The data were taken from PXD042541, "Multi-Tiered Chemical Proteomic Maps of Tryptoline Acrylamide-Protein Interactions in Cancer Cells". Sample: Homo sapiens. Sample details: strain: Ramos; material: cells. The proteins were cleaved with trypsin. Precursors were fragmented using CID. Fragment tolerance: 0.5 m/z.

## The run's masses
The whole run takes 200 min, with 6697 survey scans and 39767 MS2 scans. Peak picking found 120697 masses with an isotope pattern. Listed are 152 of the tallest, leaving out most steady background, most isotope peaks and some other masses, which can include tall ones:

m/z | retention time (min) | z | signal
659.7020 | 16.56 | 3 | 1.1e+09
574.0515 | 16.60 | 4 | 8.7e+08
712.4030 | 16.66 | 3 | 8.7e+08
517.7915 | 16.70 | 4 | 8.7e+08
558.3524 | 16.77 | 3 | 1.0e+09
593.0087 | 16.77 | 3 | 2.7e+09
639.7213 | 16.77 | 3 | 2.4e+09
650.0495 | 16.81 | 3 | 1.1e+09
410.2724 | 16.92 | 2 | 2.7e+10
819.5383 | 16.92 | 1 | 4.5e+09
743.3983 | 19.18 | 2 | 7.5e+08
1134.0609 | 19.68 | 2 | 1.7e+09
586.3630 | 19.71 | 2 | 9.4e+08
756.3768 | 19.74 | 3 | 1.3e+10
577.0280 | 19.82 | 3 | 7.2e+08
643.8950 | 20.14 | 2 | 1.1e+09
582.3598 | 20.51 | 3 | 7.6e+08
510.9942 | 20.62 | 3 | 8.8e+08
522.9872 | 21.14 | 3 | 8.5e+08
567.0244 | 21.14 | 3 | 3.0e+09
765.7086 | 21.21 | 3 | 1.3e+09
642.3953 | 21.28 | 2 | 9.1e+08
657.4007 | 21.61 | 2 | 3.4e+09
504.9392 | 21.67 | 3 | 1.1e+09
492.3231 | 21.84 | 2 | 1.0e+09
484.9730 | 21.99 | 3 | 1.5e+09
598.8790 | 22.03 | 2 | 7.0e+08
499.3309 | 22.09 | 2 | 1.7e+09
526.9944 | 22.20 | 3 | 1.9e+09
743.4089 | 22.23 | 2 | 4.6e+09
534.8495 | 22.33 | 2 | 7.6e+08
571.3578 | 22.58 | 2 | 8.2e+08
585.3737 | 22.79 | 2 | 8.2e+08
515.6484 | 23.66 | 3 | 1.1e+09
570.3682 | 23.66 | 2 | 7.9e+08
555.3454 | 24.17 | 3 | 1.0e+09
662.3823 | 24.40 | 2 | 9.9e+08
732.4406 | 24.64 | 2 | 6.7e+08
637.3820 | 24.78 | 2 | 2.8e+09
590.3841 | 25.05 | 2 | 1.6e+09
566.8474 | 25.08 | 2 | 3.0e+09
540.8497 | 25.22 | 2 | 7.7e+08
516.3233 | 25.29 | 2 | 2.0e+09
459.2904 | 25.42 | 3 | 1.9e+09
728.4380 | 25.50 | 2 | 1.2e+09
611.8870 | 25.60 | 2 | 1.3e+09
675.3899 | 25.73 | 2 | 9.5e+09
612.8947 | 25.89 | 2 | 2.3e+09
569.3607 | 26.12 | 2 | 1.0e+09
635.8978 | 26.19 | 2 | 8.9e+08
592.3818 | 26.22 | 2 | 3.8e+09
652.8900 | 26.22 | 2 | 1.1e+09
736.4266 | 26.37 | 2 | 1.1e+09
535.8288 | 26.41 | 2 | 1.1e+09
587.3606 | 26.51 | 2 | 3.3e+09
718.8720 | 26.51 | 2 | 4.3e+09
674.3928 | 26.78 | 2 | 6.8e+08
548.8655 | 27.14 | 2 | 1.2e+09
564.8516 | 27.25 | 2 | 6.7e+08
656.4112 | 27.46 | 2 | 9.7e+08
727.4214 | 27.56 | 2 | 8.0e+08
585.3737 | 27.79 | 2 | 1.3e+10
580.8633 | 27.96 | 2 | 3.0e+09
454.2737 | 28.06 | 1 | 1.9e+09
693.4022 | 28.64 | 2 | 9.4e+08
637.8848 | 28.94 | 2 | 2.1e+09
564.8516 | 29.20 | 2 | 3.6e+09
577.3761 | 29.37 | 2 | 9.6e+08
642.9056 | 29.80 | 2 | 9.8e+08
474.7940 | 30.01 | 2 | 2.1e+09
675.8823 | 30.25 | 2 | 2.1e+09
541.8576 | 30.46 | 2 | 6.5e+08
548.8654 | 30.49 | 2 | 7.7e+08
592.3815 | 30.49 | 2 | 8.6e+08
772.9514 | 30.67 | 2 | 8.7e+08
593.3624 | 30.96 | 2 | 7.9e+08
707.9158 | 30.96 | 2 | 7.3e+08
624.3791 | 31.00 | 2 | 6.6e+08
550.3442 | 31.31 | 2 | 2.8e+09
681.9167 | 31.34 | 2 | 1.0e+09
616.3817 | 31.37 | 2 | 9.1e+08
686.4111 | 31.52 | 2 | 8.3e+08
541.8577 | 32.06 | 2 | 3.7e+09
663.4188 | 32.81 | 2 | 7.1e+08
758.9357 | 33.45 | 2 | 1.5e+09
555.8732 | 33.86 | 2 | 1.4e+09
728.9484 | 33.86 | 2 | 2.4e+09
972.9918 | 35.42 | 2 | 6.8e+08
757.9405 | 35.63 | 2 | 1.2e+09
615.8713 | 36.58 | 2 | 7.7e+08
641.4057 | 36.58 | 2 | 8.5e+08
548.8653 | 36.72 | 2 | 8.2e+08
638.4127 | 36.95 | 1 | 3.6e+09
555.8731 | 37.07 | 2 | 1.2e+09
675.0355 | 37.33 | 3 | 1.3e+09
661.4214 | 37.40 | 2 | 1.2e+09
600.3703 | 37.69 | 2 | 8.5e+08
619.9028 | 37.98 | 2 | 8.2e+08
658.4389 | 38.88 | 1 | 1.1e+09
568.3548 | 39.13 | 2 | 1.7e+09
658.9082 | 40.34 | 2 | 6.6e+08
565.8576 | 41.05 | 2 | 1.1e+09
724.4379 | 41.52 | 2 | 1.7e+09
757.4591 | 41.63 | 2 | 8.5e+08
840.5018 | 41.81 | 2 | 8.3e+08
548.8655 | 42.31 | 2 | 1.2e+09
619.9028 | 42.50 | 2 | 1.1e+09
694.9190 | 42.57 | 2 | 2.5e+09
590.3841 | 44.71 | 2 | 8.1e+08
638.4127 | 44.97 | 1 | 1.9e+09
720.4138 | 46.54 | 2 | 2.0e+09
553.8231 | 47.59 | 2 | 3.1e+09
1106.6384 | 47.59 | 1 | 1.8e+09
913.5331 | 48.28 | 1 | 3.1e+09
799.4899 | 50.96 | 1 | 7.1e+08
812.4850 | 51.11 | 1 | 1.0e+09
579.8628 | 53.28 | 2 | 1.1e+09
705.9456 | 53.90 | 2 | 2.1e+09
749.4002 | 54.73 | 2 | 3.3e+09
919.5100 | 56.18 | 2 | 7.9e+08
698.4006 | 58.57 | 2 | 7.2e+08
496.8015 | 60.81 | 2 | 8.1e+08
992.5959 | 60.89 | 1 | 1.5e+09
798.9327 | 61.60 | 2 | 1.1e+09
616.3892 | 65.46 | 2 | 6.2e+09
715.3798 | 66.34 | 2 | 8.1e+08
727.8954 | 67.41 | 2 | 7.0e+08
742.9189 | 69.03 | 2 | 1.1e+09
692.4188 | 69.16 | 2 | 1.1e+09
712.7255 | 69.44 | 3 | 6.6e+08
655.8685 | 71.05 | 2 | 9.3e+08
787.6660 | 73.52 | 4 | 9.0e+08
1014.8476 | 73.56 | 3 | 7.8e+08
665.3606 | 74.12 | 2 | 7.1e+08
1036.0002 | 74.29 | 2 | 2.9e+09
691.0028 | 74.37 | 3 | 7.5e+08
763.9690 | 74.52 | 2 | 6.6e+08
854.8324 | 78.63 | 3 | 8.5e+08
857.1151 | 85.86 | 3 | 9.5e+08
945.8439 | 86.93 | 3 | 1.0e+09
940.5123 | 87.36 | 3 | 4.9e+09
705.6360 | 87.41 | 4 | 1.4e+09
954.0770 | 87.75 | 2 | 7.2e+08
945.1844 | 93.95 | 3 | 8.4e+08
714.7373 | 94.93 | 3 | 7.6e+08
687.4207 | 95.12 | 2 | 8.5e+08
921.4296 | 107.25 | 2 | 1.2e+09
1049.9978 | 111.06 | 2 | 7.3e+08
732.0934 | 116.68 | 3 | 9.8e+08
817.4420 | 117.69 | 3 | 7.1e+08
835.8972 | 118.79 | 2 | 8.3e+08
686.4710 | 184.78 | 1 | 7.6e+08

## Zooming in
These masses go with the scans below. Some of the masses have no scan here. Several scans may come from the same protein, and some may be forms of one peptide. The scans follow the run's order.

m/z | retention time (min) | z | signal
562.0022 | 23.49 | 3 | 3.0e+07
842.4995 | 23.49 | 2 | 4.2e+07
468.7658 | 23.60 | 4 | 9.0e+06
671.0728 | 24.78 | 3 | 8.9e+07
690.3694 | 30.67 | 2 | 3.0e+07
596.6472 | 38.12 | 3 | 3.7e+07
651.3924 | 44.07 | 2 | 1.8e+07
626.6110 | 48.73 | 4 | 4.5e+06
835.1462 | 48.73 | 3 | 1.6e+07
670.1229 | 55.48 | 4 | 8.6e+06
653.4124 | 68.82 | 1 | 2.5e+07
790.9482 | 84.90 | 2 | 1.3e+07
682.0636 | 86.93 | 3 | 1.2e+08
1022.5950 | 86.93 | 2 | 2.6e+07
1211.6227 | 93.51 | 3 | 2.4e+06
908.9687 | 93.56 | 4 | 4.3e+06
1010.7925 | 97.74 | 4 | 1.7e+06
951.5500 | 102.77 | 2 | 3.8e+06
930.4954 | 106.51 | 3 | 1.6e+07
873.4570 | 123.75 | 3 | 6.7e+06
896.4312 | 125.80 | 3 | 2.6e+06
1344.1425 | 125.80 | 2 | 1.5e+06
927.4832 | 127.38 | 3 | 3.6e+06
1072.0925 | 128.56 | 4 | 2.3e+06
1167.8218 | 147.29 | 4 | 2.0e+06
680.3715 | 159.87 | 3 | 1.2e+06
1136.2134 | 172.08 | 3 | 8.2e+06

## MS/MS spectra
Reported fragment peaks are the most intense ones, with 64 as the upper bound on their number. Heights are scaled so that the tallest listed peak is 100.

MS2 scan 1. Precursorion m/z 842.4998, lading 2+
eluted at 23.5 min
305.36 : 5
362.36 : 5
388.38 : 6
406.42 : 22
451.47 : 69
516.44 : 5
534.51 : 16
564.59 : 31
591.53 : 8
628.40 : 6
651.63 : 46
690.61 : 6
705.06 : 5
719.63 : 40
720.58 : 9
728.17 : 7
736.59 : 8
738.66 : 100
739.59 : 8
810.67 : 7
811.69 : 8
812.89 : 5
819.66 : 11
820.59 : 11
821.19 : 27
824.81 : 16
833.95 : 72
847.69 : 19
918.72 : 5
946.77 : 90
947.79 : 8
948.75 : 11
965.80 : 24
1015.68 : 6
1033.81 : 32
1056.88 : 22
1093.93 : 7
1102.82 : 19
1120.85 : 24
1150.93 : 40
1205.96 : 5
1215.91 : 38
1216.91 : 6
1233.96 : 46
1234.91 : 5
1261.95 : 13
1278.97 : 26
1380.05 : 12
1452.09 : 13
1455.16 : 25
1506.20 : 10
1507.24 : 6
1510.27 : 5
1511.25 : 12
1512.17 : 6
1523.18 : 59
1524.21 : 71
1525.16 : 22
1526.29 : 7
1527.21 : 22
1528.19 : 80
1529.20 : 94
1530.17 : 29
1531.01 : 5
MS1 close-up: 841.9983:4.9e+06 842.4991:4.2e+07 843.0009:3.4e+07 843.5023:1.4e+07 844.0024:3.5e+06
Ions assigned: 738.66 y4+, 946.77 b6+, 833.95 precursor-H2O++, 451.47 y1+, 1233.96 b9+, 651.63 y3+, 1150.93 y8+, 719.63 b4+, 1215.91 b9-H2O+, 1033.81 b7+, 564.59 y2+, 1278.97 y9+, 965.80 y6+, 1120.85 b8+, 406.42 b1+, 847.69 b5+, 1102.82 b8-H2O+, 534.51 b2+, 1261.95 y9-NH3+, 948.75 y6-NH3+, 819.66 a5+ or y5-H2O+, 720.58 b4+ isotope, 739.59 y4+ isotope, 591.53 b3+, 1093.93 y7+, 1015.68 b7-H2O+, 1205.96 a9+, 918.72 a6+, 516.44 b2-H2O+, 1234.91 b9+ isotope
Possible sequences: {"[TMTpro]-TQGQQVSSLK[TMTpro]": 0.99}

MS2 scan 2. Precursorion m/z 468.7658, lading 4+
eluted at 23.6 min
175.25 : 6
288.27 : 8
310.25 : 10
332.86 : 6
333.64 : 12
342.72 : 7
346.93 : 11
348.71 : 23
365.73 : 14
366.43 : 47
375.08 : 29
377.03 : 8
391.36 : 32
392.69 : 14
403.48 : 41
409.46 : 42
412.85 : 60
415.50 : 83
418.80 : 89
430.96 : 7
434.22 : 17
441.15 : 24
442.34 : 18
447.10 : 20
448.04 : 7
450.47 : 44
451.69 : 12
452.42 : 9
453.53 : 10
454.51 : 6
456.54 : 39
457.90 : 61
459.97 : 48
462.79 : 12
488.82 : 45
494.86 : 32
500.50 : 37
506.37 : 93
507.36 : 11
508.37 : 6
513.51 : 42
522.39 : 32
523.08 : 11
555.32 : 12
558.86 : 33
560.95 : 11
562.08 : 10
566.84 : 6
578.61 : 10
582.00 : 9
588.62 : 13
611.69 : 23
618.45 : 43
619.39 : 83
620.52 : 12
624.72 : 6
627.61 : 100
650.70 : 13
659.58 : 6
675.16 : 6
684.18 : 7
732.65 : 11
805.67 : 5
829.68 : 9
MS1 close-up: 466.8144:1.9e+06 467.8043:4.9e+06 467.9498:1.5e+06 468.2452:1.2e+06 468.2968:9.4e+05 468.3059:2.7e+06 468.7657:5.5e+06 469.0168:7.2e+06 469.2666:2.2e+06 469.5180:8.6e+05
Ions assigned: 627.61 b8++, 506.37 y4+, 418.80 b8+++, 619.39 y5+, 415.50 y7++, 403.48 b4++, 456.54 b9+++, 522.39 b6++, 494.86 b10+++, 391.36 y3+, 555.32 b2+, 620.52 y5+ isotope, 732.65 y6+ or b10-H2O++, 346.93 b3++, 507.36 y4+ isotope, 310.25 y5++, 829.68 y7+, 684.18 b9++, 675.16 b9-H2O++, 175.25 y1+, 659.58 y11++, 805.67 b4+
Possible sequences: {"[TMTpro]-HLHIHTPLLDSER": 0.99}

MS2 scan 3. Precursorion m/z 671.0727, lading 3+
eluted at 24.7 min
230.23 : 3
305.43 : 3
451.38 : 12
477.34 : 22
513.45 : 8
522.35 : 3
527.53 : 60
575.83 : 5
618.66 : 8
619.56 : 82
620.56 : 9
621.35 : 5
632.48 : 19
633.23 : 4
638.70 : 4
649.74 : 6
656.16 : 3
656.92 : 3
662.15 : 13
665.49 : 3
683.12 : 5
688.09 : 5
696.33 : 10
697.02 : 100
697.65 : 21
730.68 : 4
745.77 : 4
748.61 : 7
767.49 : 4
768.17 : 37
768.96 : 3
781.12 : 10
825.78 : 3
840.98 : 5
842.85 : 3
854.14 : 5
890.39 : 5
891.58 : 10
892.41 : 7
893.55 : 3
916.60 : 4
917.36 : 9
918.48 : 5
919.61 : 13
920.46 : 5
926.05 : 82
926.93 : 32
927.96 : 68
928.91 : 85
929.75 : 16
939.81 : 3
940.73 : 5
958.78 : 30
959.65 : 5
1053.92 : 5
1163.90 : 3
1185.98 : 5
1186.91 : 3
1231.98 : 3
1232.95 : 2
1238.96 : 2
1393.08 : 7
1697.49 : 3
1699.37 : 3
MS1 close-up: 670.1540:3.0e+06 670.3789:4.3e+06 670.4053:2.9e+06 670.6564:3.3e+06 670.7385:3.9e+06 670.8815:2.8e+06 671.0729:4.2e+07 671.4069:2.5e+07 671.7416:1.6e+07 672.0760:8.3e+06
Ions assigned: 697.02 b8++, 619.56 y3+, 527.53 b5++, 768.17 y9++, 958.78 y6+, 477.34 b2+, 632.48 b7++, 451.38 y1+, 781.12 b10++, 696.33 y7++, 620.56 y3+ isotope, 1393.08 b8+, 748.61 y4+, 1053.92 b5+, 940.73 y6-H2O+, 575.83 b6++, 959.65 y6+ isotope, 745.77 b9++, 665.49 precursor-H2O+++, 522.35 y2+, 825.78 y10++
Possible sequences: {"[TMTpro]-GDGSK[TMTpro]PLEPAK[TMTpro]": 0.99}

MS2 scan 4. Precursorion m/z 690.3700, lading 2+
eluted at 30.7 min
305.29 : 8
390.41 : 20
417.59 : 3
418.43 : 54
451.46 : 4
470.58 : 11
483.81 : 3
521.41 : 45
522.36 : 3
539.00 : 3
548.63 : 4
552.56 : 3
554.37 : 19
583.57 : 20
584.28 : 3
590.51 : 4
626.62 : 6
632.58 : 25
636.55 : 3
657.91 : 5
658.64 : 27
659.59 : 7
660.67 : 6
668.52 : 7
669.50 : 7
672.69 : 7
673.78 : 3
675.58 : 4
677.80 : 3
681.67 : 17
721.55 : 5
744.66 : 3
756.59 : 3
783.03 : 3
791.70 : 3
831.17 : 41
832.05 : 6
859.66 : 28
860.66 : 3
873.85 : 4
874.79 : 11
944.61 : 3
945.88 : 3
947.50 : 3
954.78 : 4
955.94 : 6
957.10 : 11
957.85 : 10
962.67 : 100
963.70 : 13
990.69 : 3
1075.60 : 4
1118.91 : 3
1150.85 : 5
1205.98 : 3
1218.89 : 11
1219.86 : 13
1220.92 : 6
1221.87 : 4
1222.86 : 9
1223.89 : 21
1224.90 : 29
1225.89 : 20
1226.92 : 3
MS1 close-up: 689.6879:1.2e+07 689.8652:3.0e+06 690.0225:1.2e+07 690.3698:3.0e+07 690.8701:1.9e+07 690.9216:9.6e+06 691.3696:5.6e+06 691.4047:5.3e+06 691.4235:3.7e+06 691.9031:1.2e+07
Ions assigned: 962.67 y9+, 418.43 b1+, 521.41 y4+, 859.66 b6+, 390.41 a1+ or y3+, 681.67 precursor-H2O++, 963.70 y9+ isotope, 744.66 b5+, 636.55 y5+, 990.69 b7+, 944.61 y9-H2O+, 860.66 b6+ isotope, 522.36 y4+ isotope
Possible sequences: {"[TMTpro]-LPSAADMQSR": 0.95}

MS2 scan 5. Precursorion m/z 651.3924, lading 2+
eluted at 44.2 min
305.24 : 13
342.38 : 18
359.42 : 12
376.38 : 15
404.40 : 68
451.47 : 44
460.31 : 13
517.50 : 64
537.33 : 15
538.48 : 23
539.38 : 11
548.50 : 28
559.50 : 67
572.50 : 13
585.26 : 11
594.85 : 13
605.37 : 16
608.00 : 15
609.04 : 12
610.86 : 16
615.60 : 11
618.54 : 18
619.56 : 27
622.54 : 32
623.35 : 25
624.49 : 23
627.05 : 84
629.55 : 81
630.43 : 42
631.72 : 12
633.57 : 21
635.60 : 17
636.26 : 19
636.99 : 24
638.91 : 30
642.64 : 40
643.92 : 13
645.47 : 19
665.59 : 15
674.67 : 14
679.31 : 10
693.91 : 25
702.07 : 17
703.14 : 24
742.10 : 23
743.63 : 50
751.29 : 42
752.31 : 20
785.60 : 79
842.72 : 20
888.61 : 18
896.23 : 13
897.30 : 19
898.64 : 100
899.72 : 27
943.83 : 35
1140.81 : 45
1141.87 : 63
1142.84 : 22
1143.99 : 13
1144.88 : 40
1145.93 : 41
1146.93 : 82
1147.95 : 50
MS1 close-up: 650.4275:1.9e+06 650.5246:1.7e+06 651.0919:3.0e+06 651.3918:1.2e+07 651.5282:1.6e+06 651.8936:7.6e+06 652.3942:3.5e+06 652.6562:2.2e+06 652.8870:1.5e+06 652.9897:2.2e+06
Ions assigned: 898.64 y8+, 785.60 y7+, 404.40 b1+, 559.50 y5+, 517.50 b2+, 743.63 b4+, 642.64 precursor-H2O++, 943.83 b6+, 899.72 y8+ isotope, 842.72 b5+, 376.38 a1+, 460.31 y4+, 359.42 y3+
Possible sequences: {"[TMTpro]-VLPEVTPSR": 0.98}

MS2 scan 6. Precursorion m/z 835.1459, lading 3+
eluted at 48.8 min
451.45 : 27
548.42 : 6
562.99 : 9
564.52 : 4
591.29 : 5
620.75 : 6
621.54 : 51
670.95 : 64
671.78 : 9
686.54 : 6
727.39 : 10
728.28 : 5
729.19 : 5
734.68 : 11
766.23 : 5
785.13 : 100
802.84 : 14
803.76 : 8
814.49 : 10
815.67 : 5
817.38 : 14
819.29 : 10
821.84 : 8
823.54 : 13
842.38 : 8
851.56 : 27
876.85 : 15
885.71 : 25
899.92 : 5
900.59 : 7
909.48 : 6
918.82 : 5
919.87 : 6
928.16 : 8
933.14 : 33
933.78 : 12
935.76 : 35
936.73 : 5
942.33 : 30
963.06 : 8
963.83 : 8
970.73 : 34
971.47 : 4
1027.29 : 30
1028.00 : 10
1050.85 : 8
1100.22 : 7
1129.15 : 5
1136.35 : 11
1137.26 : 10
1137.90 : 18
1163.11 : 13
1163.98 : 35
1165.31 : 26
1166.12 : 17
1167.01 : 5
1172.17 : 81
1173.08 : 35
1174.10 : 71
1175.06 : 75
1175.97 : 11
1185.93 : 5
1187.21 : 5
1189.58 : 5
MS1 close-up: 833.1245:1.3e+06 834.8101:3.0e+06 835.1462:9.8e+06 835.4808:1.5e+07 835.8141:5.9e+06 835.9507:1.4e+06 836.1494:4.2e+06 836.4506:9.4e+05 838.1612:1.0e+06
Ions assigned: 785.13 b9++, 670.95 b7++, 621.54 y3+, 935.76 y6+, 1163.98 y8+, 970.73 b13++, 933.14 b12-H2O++, 1027.29 b14++, 942.33 b12++, 451.45 y1+, 885.71 b11++, 876.85 b11-H2O++, 734.68 y4+, 727.39 b8++, 562.99 b5++, 1050.85 y7+, 821.84 y5+, 842.38 b10++, 936.73 y6+ isotope, 564.52 y2+
Possible sequences: {"[TMTpro]-GSENK[TMTpro]TDLDNSIGIK[TMTpro]": 0.99}

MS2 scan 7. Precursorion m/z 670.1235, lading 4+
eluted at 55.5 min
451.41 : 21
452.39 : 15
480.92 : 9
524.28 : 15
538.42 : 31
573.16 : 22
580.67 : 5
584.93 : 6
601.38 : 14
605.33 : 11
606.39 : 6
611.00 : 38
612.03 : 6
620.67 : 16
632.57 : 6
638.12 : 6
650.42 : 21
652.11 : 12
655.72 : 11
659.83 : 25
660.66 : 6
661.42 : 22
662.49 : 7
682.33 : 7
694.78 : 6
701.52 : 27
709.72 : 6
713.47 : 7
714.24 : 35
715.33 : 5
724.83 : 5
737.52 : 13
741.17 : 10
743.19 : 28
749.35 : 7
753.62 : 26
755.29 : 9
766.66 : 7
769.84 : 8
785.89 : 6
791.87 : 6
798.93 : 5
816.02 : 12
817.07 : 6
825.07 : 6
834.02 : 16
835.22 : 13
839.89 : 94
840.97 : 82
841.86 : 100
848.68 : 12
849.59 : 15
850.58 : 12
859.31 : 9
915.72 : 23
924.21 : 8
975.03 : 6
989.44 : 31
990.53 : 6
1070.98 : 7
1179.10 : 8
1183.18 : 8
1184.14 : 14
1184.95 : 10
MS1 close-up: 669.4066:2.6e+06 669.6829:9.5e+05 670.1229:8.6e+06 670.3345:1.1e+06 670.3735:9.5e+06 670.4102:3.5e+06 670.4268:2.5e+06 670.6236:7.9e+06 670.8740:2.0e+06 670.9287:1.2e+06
Ions assigned: 611.00 b10+++, 714.24 b12+++, 538.42 y2+, 989.44 b11++, 701.52 y3+, 753.62 y13+++, 915.72 b10++, 573.16 b9+++, 451.41 y1+, 524.28 b8+++, 848.68 y4+, 859.31 b9++, 755.29 y9++
Possible sequences: {"[TMTpro]-DK[TMTpro]ETSRDEFIFYSK[TMTpro]": 0.95}

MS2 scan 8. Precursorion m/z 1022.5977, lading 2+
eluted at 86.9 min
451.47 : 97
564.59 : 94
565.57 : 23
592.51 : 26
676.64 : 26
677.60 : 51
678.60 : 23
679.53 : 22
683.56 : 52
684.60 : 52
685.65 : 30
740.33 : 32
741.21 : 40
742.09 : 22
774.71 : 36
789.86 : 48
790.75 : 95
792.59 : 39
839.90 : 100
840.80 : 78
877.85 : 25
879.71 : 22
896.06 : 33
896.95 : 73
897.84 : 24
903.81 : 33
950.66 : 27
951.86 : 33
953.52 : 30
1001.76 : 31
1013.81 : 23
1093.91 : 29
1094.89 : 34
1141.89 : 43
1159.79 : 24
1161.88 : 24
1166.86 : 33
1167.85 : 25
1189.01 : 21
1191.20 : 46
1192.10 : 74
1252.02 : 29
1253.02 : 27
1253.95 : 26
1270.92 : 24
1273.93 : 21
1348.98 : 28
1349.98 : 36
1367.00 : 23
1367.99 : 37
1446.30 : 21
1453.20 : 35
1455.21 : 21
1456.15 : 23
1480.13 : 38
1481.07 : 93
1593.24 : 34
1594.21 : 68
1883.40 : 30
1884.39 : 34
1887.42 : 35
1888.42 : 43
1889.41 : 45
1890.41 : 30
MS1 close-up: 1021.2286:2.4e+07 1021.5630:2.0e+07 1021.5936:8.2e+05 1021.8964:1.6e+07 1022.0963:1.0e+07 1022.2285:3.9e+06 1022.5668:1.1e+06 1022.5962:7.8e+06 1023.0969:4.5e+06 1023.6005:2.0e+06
Ions assigned: 451.47 y1+, 790.75 y4+, 564.59 y2+, 677.60 y3+, 792.59 b5+, 1166.86 b9+, 1093.91 y7+, 1252.02 y9+, 950.66 b7+, 1253.02 y9+ isotope, 592.51 b3+, 877.85 y5+, 1167.85 b9+ isotope, 565.57 y2+ isotope, 678.60 y3+ isotope, 1367.00 b11+, 879.71 b6+, 679.53 b4+
Possible sequences: {"[TMTpro]-GTESLSASESLILK[TMTpro] with an M+1 precursor": 0.99}

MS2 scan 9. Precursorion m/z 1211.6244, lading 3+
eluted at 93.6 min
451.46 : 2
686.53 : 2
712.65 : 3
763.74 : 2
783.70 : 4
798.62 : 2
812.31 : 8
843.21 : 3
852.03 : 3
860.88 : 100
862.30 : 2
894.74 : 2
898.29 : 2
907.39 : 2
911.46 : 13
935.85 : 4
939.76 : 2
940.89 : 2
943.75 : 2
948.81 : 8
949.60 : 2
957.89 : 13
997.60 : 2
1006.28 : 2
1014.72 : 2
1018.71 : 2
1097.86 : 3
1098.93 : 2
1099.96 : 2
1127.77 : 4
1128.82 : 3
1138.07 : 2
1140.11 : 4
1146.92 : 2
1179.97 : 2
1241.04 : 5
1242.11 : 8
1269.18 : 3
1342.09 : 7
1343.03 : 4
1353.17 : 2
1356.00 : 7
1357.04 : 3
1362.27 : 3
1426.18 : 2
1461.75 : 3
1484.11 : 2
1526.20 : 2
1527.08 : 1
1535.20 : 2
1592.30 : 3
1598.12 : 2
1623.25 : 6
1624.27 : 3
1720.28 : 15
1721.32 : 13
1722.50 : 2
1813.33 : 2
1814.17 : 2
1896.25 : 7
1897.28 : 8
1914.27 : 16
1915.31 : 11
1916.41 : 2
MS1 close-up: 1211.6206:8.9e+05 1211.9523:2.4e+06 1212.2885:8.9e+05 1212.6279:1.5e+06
Ions assigned: 860.88 y13++, 1914.27 b14+, 1720.28 y13+, 1721.32 y13+ isotope, 911.46 y14++, 957.89 b14++, 1915.31 b14+ isotope, 948.81 b14-H2O++, 812.31 y12++, 1897.28 b14-H2O+ isotope, 1356.00 b9+, 1342.09 y9+, 1896.25 b14-H2O+, 1623.25 y12+, 1241.04 b8+, 1343.03 y9+ isotope, 1127.77 b7+, 783.70 y4+, 1097.86 y7+, 1128.82 b7+ isotope, 1357.04 b9+ isotope, 1624.27 y12+ isotope, 712.65 y3+, 843.21 b12++, 1535.20 b25++, 1146.92 b18++, 763.74 y11++, 907.39 b13++, 1014.72 b6+, 1484.11 b10+, 943.75 b5+, 898.29 b13-H2O++, 1598.12 b11+, 1098.93 y7+ isotope
Possible sequences: {"[TMTpro]-HEDEQALLDQNSQTPPPSPFSVQAFNK[TMTpro]": 0.99}

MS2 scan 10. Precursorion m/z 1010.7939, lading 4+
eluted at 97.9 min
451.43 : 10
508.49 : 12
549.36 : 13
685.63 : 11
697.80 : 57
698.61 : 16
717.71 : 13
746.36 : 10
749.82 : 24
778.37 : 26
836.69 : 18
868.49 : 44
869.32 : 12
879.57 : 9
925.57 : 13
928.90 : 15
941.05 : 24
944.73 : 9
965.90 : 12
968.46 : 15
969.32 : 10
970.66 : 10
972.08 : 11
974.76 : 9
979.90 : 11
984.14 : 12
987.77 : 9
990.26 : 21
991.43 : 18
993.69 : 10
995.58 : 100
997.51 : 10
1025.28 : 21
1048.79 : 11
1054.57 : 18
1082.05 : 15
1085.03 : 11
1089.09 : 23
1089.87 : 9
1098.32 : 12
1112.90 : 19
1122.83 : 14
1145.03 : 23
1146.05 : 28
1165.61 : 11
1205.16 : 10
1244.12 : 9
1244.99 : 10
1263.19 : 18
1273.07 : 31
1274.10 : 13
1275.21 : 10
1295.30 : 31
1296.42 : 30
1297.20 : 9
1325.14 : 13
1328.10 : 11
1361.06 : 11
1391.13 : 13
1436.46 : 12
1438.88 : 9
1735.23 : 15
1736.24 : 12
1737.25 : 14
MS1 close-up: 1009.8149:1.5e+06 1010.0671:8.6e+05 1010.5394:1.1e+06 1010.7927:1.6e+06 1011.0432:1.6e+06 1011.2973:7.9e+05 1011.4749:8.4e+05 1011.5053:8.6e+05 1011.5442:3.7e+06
Ions assigned: 995.58 b3-H2O+, 697.80 y9++, 1146.05 y17++, 968.46 y14++, 549.36 y4+, 685.63 b6++, 1244.12 y19++
Possible sequences: {"[TMTpro]-M[Oxidation]K[TMTpro]EEQVQGPVELLSIPEDAPEK[TMTpro]DWTSR": 0.90}

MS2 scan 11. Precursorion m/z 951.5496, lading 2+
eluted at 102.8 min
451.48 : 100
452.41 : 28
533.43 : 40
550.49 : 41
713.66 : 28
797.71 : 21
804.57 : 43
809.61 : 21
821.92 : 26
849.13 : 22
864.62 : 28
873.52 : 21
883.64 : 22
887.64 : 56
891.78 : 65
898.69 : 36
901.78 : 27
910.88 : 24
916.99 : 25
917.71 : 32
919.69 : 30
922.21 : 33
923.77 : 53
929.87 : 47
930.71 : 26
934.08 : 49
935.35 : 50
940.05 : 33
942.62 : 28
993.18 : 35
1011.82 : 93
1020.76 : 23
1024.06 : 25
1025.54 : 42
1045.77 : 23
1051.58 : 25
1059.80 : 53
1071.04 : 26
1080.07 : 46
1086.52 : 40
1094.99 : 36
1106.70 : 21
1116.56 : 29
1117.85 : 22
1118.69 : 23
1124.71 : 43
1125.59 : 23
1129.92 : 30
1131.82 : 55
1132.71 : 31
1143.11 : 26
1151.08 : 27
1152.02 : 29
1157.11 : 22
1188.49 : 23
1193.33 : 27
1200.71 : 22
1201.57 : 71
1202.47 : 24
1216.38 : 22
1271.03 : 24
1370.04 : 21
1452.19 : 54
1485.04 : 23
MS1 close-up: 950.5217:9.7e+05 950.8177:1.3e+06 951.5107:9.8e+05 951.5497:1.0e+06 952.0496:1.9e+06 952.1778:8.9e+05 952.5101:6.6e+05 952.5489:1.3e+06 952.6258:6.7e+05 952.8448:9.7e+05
Ions assigned: 451.48 y1+, 1011.82 b6+, 891.78 y5+, 550.49 y2+, 533.43 b2+, 864.62 b5-H2O+, 452.41 y1+ isotope, 942.62 precursor-H2O++, 1271.03 y8+, 1020.76 y6+, 1485.04 y10+, 1370.04 y9+
Possible sequences: {"[TMTpro]-LDVSYEPMIVK[TMTpro]": 0.99}

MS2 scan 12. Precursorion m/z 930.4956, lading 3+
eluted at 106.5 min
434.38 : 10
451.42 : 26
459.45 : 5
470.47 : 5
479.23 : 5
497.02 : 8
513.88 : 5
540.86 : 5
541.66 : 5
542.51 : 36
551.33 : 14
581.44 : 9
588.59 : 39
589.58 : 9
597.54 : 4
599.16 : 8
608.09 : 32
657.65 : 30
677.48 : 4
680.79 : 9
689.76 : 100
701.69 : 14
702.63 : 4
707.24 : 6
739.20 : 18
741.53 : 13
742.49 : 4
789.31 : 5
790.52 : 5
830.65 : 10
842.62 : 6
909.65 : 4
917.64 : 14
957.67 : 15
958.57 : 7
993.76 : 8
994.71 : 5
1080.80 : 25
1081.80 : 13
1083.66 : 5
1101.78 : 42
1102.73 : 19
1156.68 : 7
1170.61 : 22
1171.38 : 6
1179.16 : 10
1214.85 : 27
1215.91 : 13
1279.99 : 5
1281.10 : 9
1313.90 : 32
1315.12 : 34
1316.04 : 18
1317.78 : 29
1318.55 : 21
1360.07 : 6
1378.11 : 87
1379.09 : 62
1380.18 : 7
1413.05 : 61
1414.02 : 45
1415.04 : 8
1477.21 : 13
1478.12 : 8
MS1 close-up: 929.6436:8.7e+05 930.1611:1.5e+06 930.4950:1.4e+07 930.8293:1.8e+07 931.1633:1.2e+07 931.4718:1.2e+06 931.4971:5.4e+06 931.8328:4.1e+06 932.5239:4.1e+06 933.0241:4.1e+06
Ions assigned: 689.76 y9++, 1378.11 y9+, 1379.09 y9+ isotope, 1413.05 b10+, 1414.02 b10+ isotope, 1101.78 b17++ or b7+, 588.59 y2+, 608.09 b8++, 1313.90 b9+, 657.65 b9++, 1214.85 b8+, 451.42 y1+, 1080.80 y6+, 739.20 y10++, 957.67 b5+, 701.69 y3+, 1477.21 y10+, 741.53 b3+, 1081.80 y6+ isotope, 1215.91 b8+ isotope, 830.65 y4+, 680.79 y9-H2O++, 1281.10 y8+, 589.58 y2+ isotope, 581.44 b2+, 993.76 y5+, 1478.12 y10+ isotope, 958.57 b5+ isotope, 1360.07 y9-H2O+, 842.62 b4+, 707.24 b10++, 994.71 y5+ isotope, 1083.66 b7-H2O+, 742.49 b3+ isotope, 702.63 y3+ isotope, 597.54 y7++
Possible sequences: {"[TMTpro]-EFC[Carbamidomethyl]TDSGLVVPSISYELHK[TMTpro]": 0.99}

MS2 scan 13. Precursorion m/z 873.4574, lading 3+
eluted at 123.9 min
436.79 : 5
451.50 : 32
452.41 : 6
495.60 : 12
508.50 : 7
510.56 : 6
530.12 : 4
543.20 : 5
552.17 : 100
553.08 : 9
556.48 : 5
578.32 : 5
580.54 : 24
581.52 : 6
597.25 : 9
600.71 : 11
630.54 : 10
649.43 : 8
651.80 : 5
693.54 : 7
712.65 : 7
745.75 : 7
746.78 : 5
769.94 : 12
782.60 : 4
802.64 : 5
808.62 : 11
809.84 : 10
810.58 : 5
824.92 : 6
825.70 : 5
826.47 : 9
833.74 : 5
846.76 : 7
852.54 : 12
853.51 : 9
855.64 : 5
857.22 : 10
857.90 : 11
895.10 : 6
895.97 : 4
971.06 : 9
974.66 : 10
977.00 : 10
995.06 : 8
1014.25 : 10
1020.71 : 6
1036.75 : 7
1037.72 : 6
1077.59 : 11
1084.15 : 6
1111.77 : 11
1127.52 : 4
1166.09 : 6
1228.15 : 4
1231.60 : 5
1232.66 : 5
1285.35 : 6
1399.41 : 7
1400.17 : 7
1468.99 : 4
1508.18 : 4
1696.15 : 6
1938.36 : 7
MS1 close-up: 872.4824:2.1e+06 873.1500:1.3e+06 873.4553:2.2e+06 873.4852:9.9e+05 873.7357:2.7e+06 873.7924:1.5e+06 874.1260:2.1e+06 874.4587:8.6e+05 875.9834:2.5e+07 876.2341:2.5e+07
Ions assigned: 1111.77 y9+, 974.66 y8+, 630.54 y5+, 995.06 b15++, 1020.71 b7-NH3+, 1508.18 b11+, 782.60 y13-H2O++, 1468.99 y12+
Possible sequences: {"[TMTpro]-VNGTITFIDEIHNDDGVWLR": 0.90}

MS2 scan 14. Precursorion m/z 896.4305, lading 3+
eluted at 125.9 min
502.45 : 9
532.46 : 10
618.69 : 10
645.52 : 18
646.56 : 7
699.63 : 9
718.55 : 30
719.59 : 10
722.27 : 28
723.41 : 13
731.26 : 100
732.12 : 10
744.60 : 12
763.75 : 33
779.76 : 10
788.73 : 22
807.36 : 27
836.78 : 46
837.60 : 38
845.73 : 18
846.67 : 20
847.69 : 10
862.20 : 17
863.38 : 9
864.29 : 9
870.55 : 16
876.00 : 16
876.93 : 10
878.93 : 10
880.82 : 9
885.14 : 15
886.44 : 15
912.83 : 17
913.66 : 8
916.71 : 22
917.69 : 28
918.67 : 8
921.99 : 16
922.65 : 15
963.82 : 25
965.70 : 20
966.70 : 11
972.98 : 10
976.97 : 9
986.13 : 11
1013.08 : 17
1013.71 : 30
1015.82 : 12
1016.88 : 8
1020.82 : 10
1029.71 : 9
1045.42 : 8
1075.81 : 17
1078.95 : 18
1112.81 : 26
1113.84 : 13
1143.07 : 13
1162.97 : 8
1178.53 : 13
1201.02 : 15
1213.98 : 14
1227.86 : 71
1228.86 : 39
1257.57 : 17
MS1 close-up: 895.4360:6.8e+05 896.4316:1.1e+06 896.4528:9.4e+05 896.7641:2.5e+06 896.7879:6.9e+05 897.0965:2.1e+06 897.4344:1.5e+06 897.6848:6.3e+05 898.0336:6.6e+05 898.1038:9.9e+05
Ions assigned: 731.26 y13++, 1227.86 b7+, 836.78 b4+, 1228.86 b7+ isotope, 718.55 y6+, 917.69 y8+, 807.36 b10++, 1112.81 b6+, 788.73 y14++, 965.70 b5+, 846.67 y7+, 912.83 b13-H2O++, 1075.81 y10+, 862.20 y15++, 1257.57 b19++, 1201.02 b18++, 1113.84 b6+ isotope, 966.70 b5+ isotope, 719.59 y6+ isotope, 847.69 y7+ isotope, 618.69 y11++, 502.45 y4+, 918.67 y8+ isotope
Possible sequences: {"[TMTpro]-WMTIEFDPQC[Carbamidomethyl]GTAQSEDVLR": 0.99}

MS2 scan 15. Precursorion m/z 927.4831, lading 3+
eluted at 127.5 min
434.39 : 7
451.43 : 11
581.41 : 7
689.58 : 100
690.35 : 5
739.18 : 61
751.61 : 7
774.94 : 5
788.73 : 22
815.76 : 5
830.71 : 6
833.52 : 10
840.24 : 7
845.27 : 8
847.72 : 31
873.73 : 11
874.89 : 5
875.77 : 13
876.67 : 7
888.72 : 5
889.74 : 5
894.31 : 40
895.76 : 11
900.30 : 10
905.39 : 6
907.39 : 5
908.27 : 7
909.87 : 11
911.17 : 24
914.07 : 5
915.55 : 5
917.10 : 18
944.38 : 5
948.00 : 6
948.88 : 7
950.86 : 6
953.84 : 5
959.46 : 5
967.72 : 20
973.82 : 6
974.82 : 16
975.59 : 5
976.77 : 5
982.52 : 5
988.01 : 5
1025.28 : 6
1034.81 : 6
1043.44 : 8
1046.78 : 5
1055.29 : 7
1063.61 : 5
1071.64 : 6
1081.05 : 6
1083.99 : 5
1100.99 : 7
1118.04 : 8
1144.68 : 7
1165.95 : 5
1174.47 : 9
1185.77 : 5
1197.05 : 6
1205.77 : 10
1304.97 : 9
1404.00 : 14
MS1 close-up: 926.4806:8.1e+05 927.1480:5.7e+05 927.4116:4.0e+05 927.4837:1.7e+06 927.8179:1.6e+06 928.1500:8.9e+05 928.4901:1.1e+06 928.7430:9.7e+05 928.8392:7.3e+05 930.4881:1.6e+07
Compared with scan 12, the neutral mass is about 9.04 Da lighter. The peaks in common include that scan's b2+, y1+, y4+, y9++ and y10++. Moved by the same mass: scan 12's b4+ to 833.52, b8+ to 1205.77, b9+ to 1304.97, b10+ to 1404.00.
Ions assigned: 689.58 y9++, 739.18 y10++, 894.31 b14++, 788.73 y11++, 917.10 y14++, 974.82 y15++, 1404.00 b10+, 451.43 y1+, 873.73 y13++, 833.52 b4+, 1205.77 b8+, 1174.47 y18++, 1304.97 b9+, 845.27 y12++, 434.39 b1+, 1100.99 y17++, 581.41 b2+, 1025.28 y16++, 830.71 y4+
Possible sequences: {"[TMTpro]-EFC[Trioxidation]TDSGLVVPSISYELHK[TMTpro]": 0.90}

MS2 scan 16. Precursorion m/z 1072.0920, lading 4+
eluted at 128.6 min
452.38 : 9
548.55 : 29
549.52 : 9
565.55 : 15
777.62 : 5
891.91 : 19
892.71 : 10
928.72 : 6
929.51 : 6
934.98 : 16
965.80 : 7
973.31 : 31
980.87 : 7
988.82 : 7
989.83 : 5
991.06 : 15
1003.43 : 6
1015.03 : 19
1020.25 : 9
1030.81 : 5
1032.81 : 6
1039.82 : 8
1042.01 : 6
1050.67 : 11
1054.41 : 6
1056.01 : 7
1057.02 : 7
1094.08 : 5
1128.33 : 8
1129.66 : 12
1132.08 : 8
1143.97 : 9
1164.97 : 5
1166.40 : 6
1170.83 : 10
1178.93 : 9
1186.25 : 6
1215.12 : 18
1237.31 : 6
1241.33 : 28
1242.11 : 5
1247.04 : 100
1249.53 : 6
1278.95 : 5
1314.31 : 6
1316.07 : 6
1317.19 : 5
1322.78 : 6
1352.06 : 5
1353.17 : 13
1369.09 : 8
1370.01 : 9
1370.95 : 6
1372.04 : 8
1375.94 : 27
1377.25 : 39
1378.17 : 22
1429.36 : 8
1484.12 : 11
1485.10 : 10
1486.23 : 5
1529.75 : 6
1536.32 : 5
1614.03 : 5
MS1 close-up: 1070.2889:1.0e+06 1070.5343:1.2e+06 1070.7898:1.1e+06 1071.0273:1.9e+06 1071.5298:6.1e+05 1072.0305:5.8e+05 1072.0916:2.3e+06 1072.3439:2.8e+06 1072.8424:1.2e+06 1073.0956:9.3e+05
Ions assigned: none made
Possible sequences: unidentified

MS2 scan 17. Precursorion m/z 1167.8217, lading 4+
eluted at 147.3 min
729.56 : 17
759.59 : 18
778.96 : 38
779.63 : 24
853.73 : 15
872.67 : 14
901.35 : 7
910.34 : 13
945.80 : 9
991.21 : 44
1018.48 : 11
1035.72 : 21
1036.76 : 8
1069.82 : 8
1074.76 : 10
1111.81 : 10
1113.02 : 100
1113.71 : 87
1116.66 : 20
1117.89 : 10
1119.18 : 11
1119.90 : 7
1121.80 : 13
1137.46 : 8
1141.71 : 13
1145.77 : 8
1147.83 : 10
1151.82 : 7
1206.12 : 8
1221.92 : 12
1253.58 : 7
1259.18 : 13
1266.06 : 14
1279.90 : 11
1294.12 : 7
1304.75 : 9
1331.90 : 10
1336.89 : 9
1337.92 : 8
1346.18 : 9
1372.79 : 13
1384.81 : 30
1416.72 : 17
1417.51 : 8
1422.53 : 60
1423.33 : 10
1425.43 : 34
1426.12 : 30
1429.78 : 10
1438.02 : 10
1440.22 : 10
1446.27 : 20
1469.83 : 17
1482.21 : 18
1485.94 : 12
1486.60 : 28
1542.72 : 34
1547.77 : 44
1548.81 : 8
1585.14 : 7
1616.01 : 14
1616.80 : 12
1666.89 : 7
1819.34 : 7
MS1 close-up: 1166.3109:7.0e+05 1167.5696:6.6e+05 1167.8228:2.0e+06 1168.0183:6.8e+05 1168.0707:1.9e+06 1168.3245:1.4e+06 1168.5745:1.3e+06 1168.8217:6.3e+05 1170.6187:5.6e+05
Ions assigned: 1542.72 b25++, 1425.43 y25++, 1035.72 y9+, 759.59 y7+, 1616.01 b26++, 872.67 y8+, 1485.94 b24++, 1221.92 y11+, 1279.90 b20++, 1438.02 y13+, 1074.76 b7+, 945.80 b6+, 1336.89 y12+, 1337.92 y12+ isotope, 1036.76 y9+ isotope, 1819.34 b14+, 1585.14 y14+
Possible sequences: {"[TMTpro]-ISPETLEQDGTVMLPDC[Carbamidomethyl]HTEGQNILFTDGEYINQIAASR with an M+1 precursor": 0.45, "[TMTpro]-ISPETLEQDGTVMLPDC[Carbamidomethyl]HTEGQN[Deamidated]ILFTDGEYINQIAASR": 0.15, "[TMTpro]-ISPETLEQDGTVMLPDC[Carbamidomethyl]HTEGQ[Deamidated]NILFTDGEYINQIAASR": 0.15, "[TMTpro]-ISPETLEQ[Deamidated]DGTVMLPDC[Carbamidomethyl]HTEGQNILFTDGEYINQIAASR": 0.05}

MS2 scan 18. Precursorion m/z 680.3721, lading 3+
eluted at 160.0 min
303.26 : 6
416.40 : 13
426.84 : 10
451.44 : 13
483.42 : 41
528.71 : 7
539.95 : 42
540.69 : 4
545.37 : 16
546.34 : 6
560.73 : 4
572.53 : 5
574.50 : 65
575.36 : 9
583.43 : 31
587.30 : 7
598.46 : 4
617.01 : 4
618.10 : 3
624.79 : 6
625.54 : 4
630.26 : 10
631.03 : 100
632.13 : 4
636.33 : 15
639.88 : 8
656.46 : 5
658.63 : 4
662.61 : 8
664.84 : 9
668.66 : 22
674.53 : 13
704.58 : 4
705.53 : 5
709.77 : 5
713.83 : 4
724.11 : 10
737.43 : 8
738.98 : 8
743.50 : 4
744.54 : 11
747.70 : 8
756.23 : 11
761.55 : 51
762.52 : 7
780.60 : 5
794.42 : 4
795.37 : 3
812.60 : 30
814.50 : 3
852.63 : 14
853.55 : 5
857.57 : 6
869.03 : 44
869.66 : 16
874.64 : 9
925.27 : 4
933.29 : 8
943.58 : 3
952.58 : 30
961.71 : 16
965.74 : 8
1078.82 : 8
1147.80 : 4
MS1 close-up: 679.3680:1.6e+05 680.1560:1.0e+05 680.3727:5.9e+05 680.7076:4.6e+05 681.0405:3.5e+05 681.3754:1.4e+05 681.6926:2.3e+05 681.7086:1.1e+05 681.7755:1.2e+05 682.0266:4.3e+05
Ions assigned: 631.03 b9-H2O++, 574.50 b8-H2O++, 761.55 y6+, 869.03 b13++, 539.95 b7++, 483.42 b6++, 583.43 b8++, 812.60 b12++, 961.71 y8+, 545.37 y4+, 852.63 b5+, 416.40 y3+, 674.53 y5+, 744.54 y6-NH3+, 426.84 b5++, 874.64 y7+, 933.29 b14++, 965.74 b6+, 1078.82 b7+, 762.52 y6+ isotope, 857.57 y7-NH3+, 546.34 y4+ isotope, 303.26 y2+, 656.46 y5-H2O+, 705.53 b4+, 853.55 b5+ isotope, 1147.80 b8-H2O+, 743.50 y6-H2O+
Possible sequences: {"[TMTpro]-EAEAFLLSLSEEIQR": 0.99}

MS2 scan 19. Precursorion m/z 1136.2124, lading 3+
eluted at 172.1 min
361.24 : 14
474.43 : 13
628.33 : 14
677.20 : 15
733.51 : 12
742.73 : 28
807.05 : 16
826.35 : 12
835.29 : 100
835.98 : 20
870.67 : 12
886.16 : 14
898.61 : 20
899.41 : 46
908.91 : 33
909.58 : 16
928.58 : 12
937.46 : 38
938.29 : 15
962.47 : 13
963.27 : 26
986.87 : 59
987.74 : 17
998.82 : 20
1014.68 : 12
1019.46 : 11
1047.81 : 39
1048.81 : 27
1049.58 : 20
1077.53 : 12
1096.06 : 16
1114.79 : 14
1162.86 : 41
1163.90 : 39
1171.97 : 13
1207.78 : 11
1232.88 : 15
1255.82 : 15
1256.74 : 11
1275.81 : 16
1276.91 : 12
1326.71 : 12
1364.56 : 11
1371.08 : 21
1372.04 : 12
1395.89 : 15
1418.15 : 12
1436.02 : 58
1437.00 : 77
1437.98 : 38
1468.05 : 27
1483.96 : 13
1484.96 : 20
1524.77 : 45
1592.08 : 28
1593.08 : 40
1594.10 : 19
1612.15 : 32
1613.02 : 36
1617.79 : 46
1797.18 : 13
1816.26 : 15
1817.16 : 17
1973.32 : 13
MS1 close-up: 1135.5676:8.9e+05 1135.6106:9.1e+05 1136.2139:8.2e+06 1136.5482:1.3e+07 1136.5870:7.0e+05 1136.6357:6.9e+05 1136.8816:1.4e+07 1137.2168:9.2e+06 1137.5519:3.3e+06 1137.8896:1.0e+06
Ions assigned: 835.29 b12++, 986.87 b15++, 1436.02 y11+, 1162.86 y9+, 1047.81 y8+, 1613.02 b11+ isotope, 908.91 b13++, 1612.15 b11+, 1592.08 y13+, 742.73 b10++, 1048.81 y8+ isotope, 1371.08 y23++, 898.61 y15++, 998.82 b6+, 1275.81 y10+, 1255.82 b8+, 1483.96 b10+, 1171.97 b18-H2O++, 474.43 y3+, 1276.91 y10+ isotope, 1256.74 b8+ isotope, 1019.46 y17++
Possible sequences: {"[TMTpro]-TFNDSEQEDLQGFGVC[Carbamidomethyl]LDPVYDVIWR": 0.90}

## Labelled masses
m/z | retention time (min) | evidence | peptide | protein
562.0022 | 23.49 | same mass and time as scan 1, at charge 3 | [TMTpro]-TQGQQVSSLK[TMTpro] | EDC3
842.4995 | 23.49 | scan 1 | [TMTpro]-TQGQQVSSLK[TMTpro] | EDC3
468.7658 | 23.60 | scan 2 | [TMTpro]-HLHIHTPLLDSER | RIPK2
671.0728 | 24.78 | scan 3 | [TMTpro]-GDGSK[TMTpro]PLEPAK[TMTpro] | MYCBP2
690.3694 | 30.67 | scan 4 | [TMTpro]-LPSAADMQSR | MYCBP2
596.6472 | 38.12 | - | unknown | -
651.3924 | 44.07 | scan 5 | [TMTpro]-VLPEVTPSR | MYCBP2
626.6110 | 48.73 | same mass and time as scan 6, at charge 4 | [TMTpro]-GSENK[TMTpro]TDLDNSIGIK[TMTpro] | ESF1
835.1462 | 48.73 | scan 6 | [TMTpro]-GSENK[TMTpro]TDLDNSIGIK[TMTpro] | ESF1
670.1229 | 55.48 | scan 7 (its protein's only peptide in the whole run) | [TMTpro]-DK[TMTpro]ETSRDEFIFYSK[TMTpro] | UCKL1 (rests on one peptide)
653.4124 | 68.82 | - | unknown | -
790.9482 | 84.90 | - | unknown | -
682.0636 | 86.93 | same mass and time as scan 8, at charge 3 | [TMTpro]-GTESLSASESLILK[TMTpro] with an M+1 precursor | MYCBP2
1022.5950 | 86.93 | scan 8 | [TMTpro]-GTESLSASESLILK[TMTpro] with an M+1 precursor | MYCBP2
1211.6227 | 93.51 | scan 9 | [TMTpro]-HEDEQALLDQNSQTPPPSPFSVQAFNK[TMTpro] | MYCBP2
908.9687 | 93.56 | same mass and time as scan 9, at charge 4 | [TMTpro]-HEDEQALLDQNSQTPPPSPFSVQAFNK[TMTpro] | MYCBP2
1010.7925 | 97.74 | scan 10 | [TMTpro]-M[Oxidation]K[TMTpro]EEQVQGPVELLSIPEDAPEK[TMTpro]DWTSR | ESF1
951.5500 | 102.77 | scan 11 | [TMTpro]-LDVSYEPMIVK[TMTpro] | MYCBP2
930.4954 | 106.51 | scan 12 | [TMTpro]-EFC[Carbamidomethyl]TDSGLVVPSISYELHK[TMTpro] | EDC3
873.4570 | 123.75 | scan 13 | [TMTpro]-VNGTITFIDEIHNDDGVWLR | MYCBP2
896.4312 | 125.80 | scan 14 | [TMTpro]-WMTIEFDPQC[Carbamidomethyl]GTAQSEDVLR | MYCBP2
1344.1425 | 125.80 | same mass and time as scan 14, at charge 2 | [TMTpro]-WMTIEFDPQC[Carbamidomethyl]GTAQSEDVLR | MYCBP2
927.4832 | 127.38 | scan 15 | [TMTpro]-EFC[Trioxidation]TDSGLVVPSISYELHK[TMTpro] | EDC3
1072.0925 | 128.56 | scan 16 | unknown | -
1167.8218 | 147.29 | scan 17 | [TMTpro]-ISPETLEQDGTVMLPDC[Carbamidomethyl]HTEGQNILFTDGEYINQIAASR with an M+1 precursor (modification uncertain) | MYCBP2
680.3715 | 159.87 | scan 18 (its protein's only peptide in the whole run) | [TMTpro]-EAEAFLLSLSEEIQR | REV1 (rests on one peptide)
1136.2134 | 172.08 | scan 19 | [TMTpro]-TFNDSEQEDLQGFGVC[Carbamidomethyl]LDPVYDVIWR | MYCBP2

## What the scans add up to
- Scans 1, 12 and 15: 2 peptides of Enhancer of mRNA-decapping protein 3 (EDC3, Q96F86). These scans cover residues 270-288 and 388-397 of its 508 residues.
- Scans 3, 4, 5, 8, 9, 11, 13, 14, 17 and 19: 10 peptides of E3 ubiquitin-protein ligase MYCBP2 (MYCBP2, O75592). These scans cover residues 438-476, 1114-1139, 1159-1168, 2047-2066, 2356-2366, 2497-2516, 2670-2696, 2760-2773, 3010-3020 and 4065-4073 of its 4678 residues.
- Scans 6 and 10: 2 peptides of ESF1 homolog (ESF1, Q9H501). These scans cover residues 124-138 and 394-420 of its 851 residues.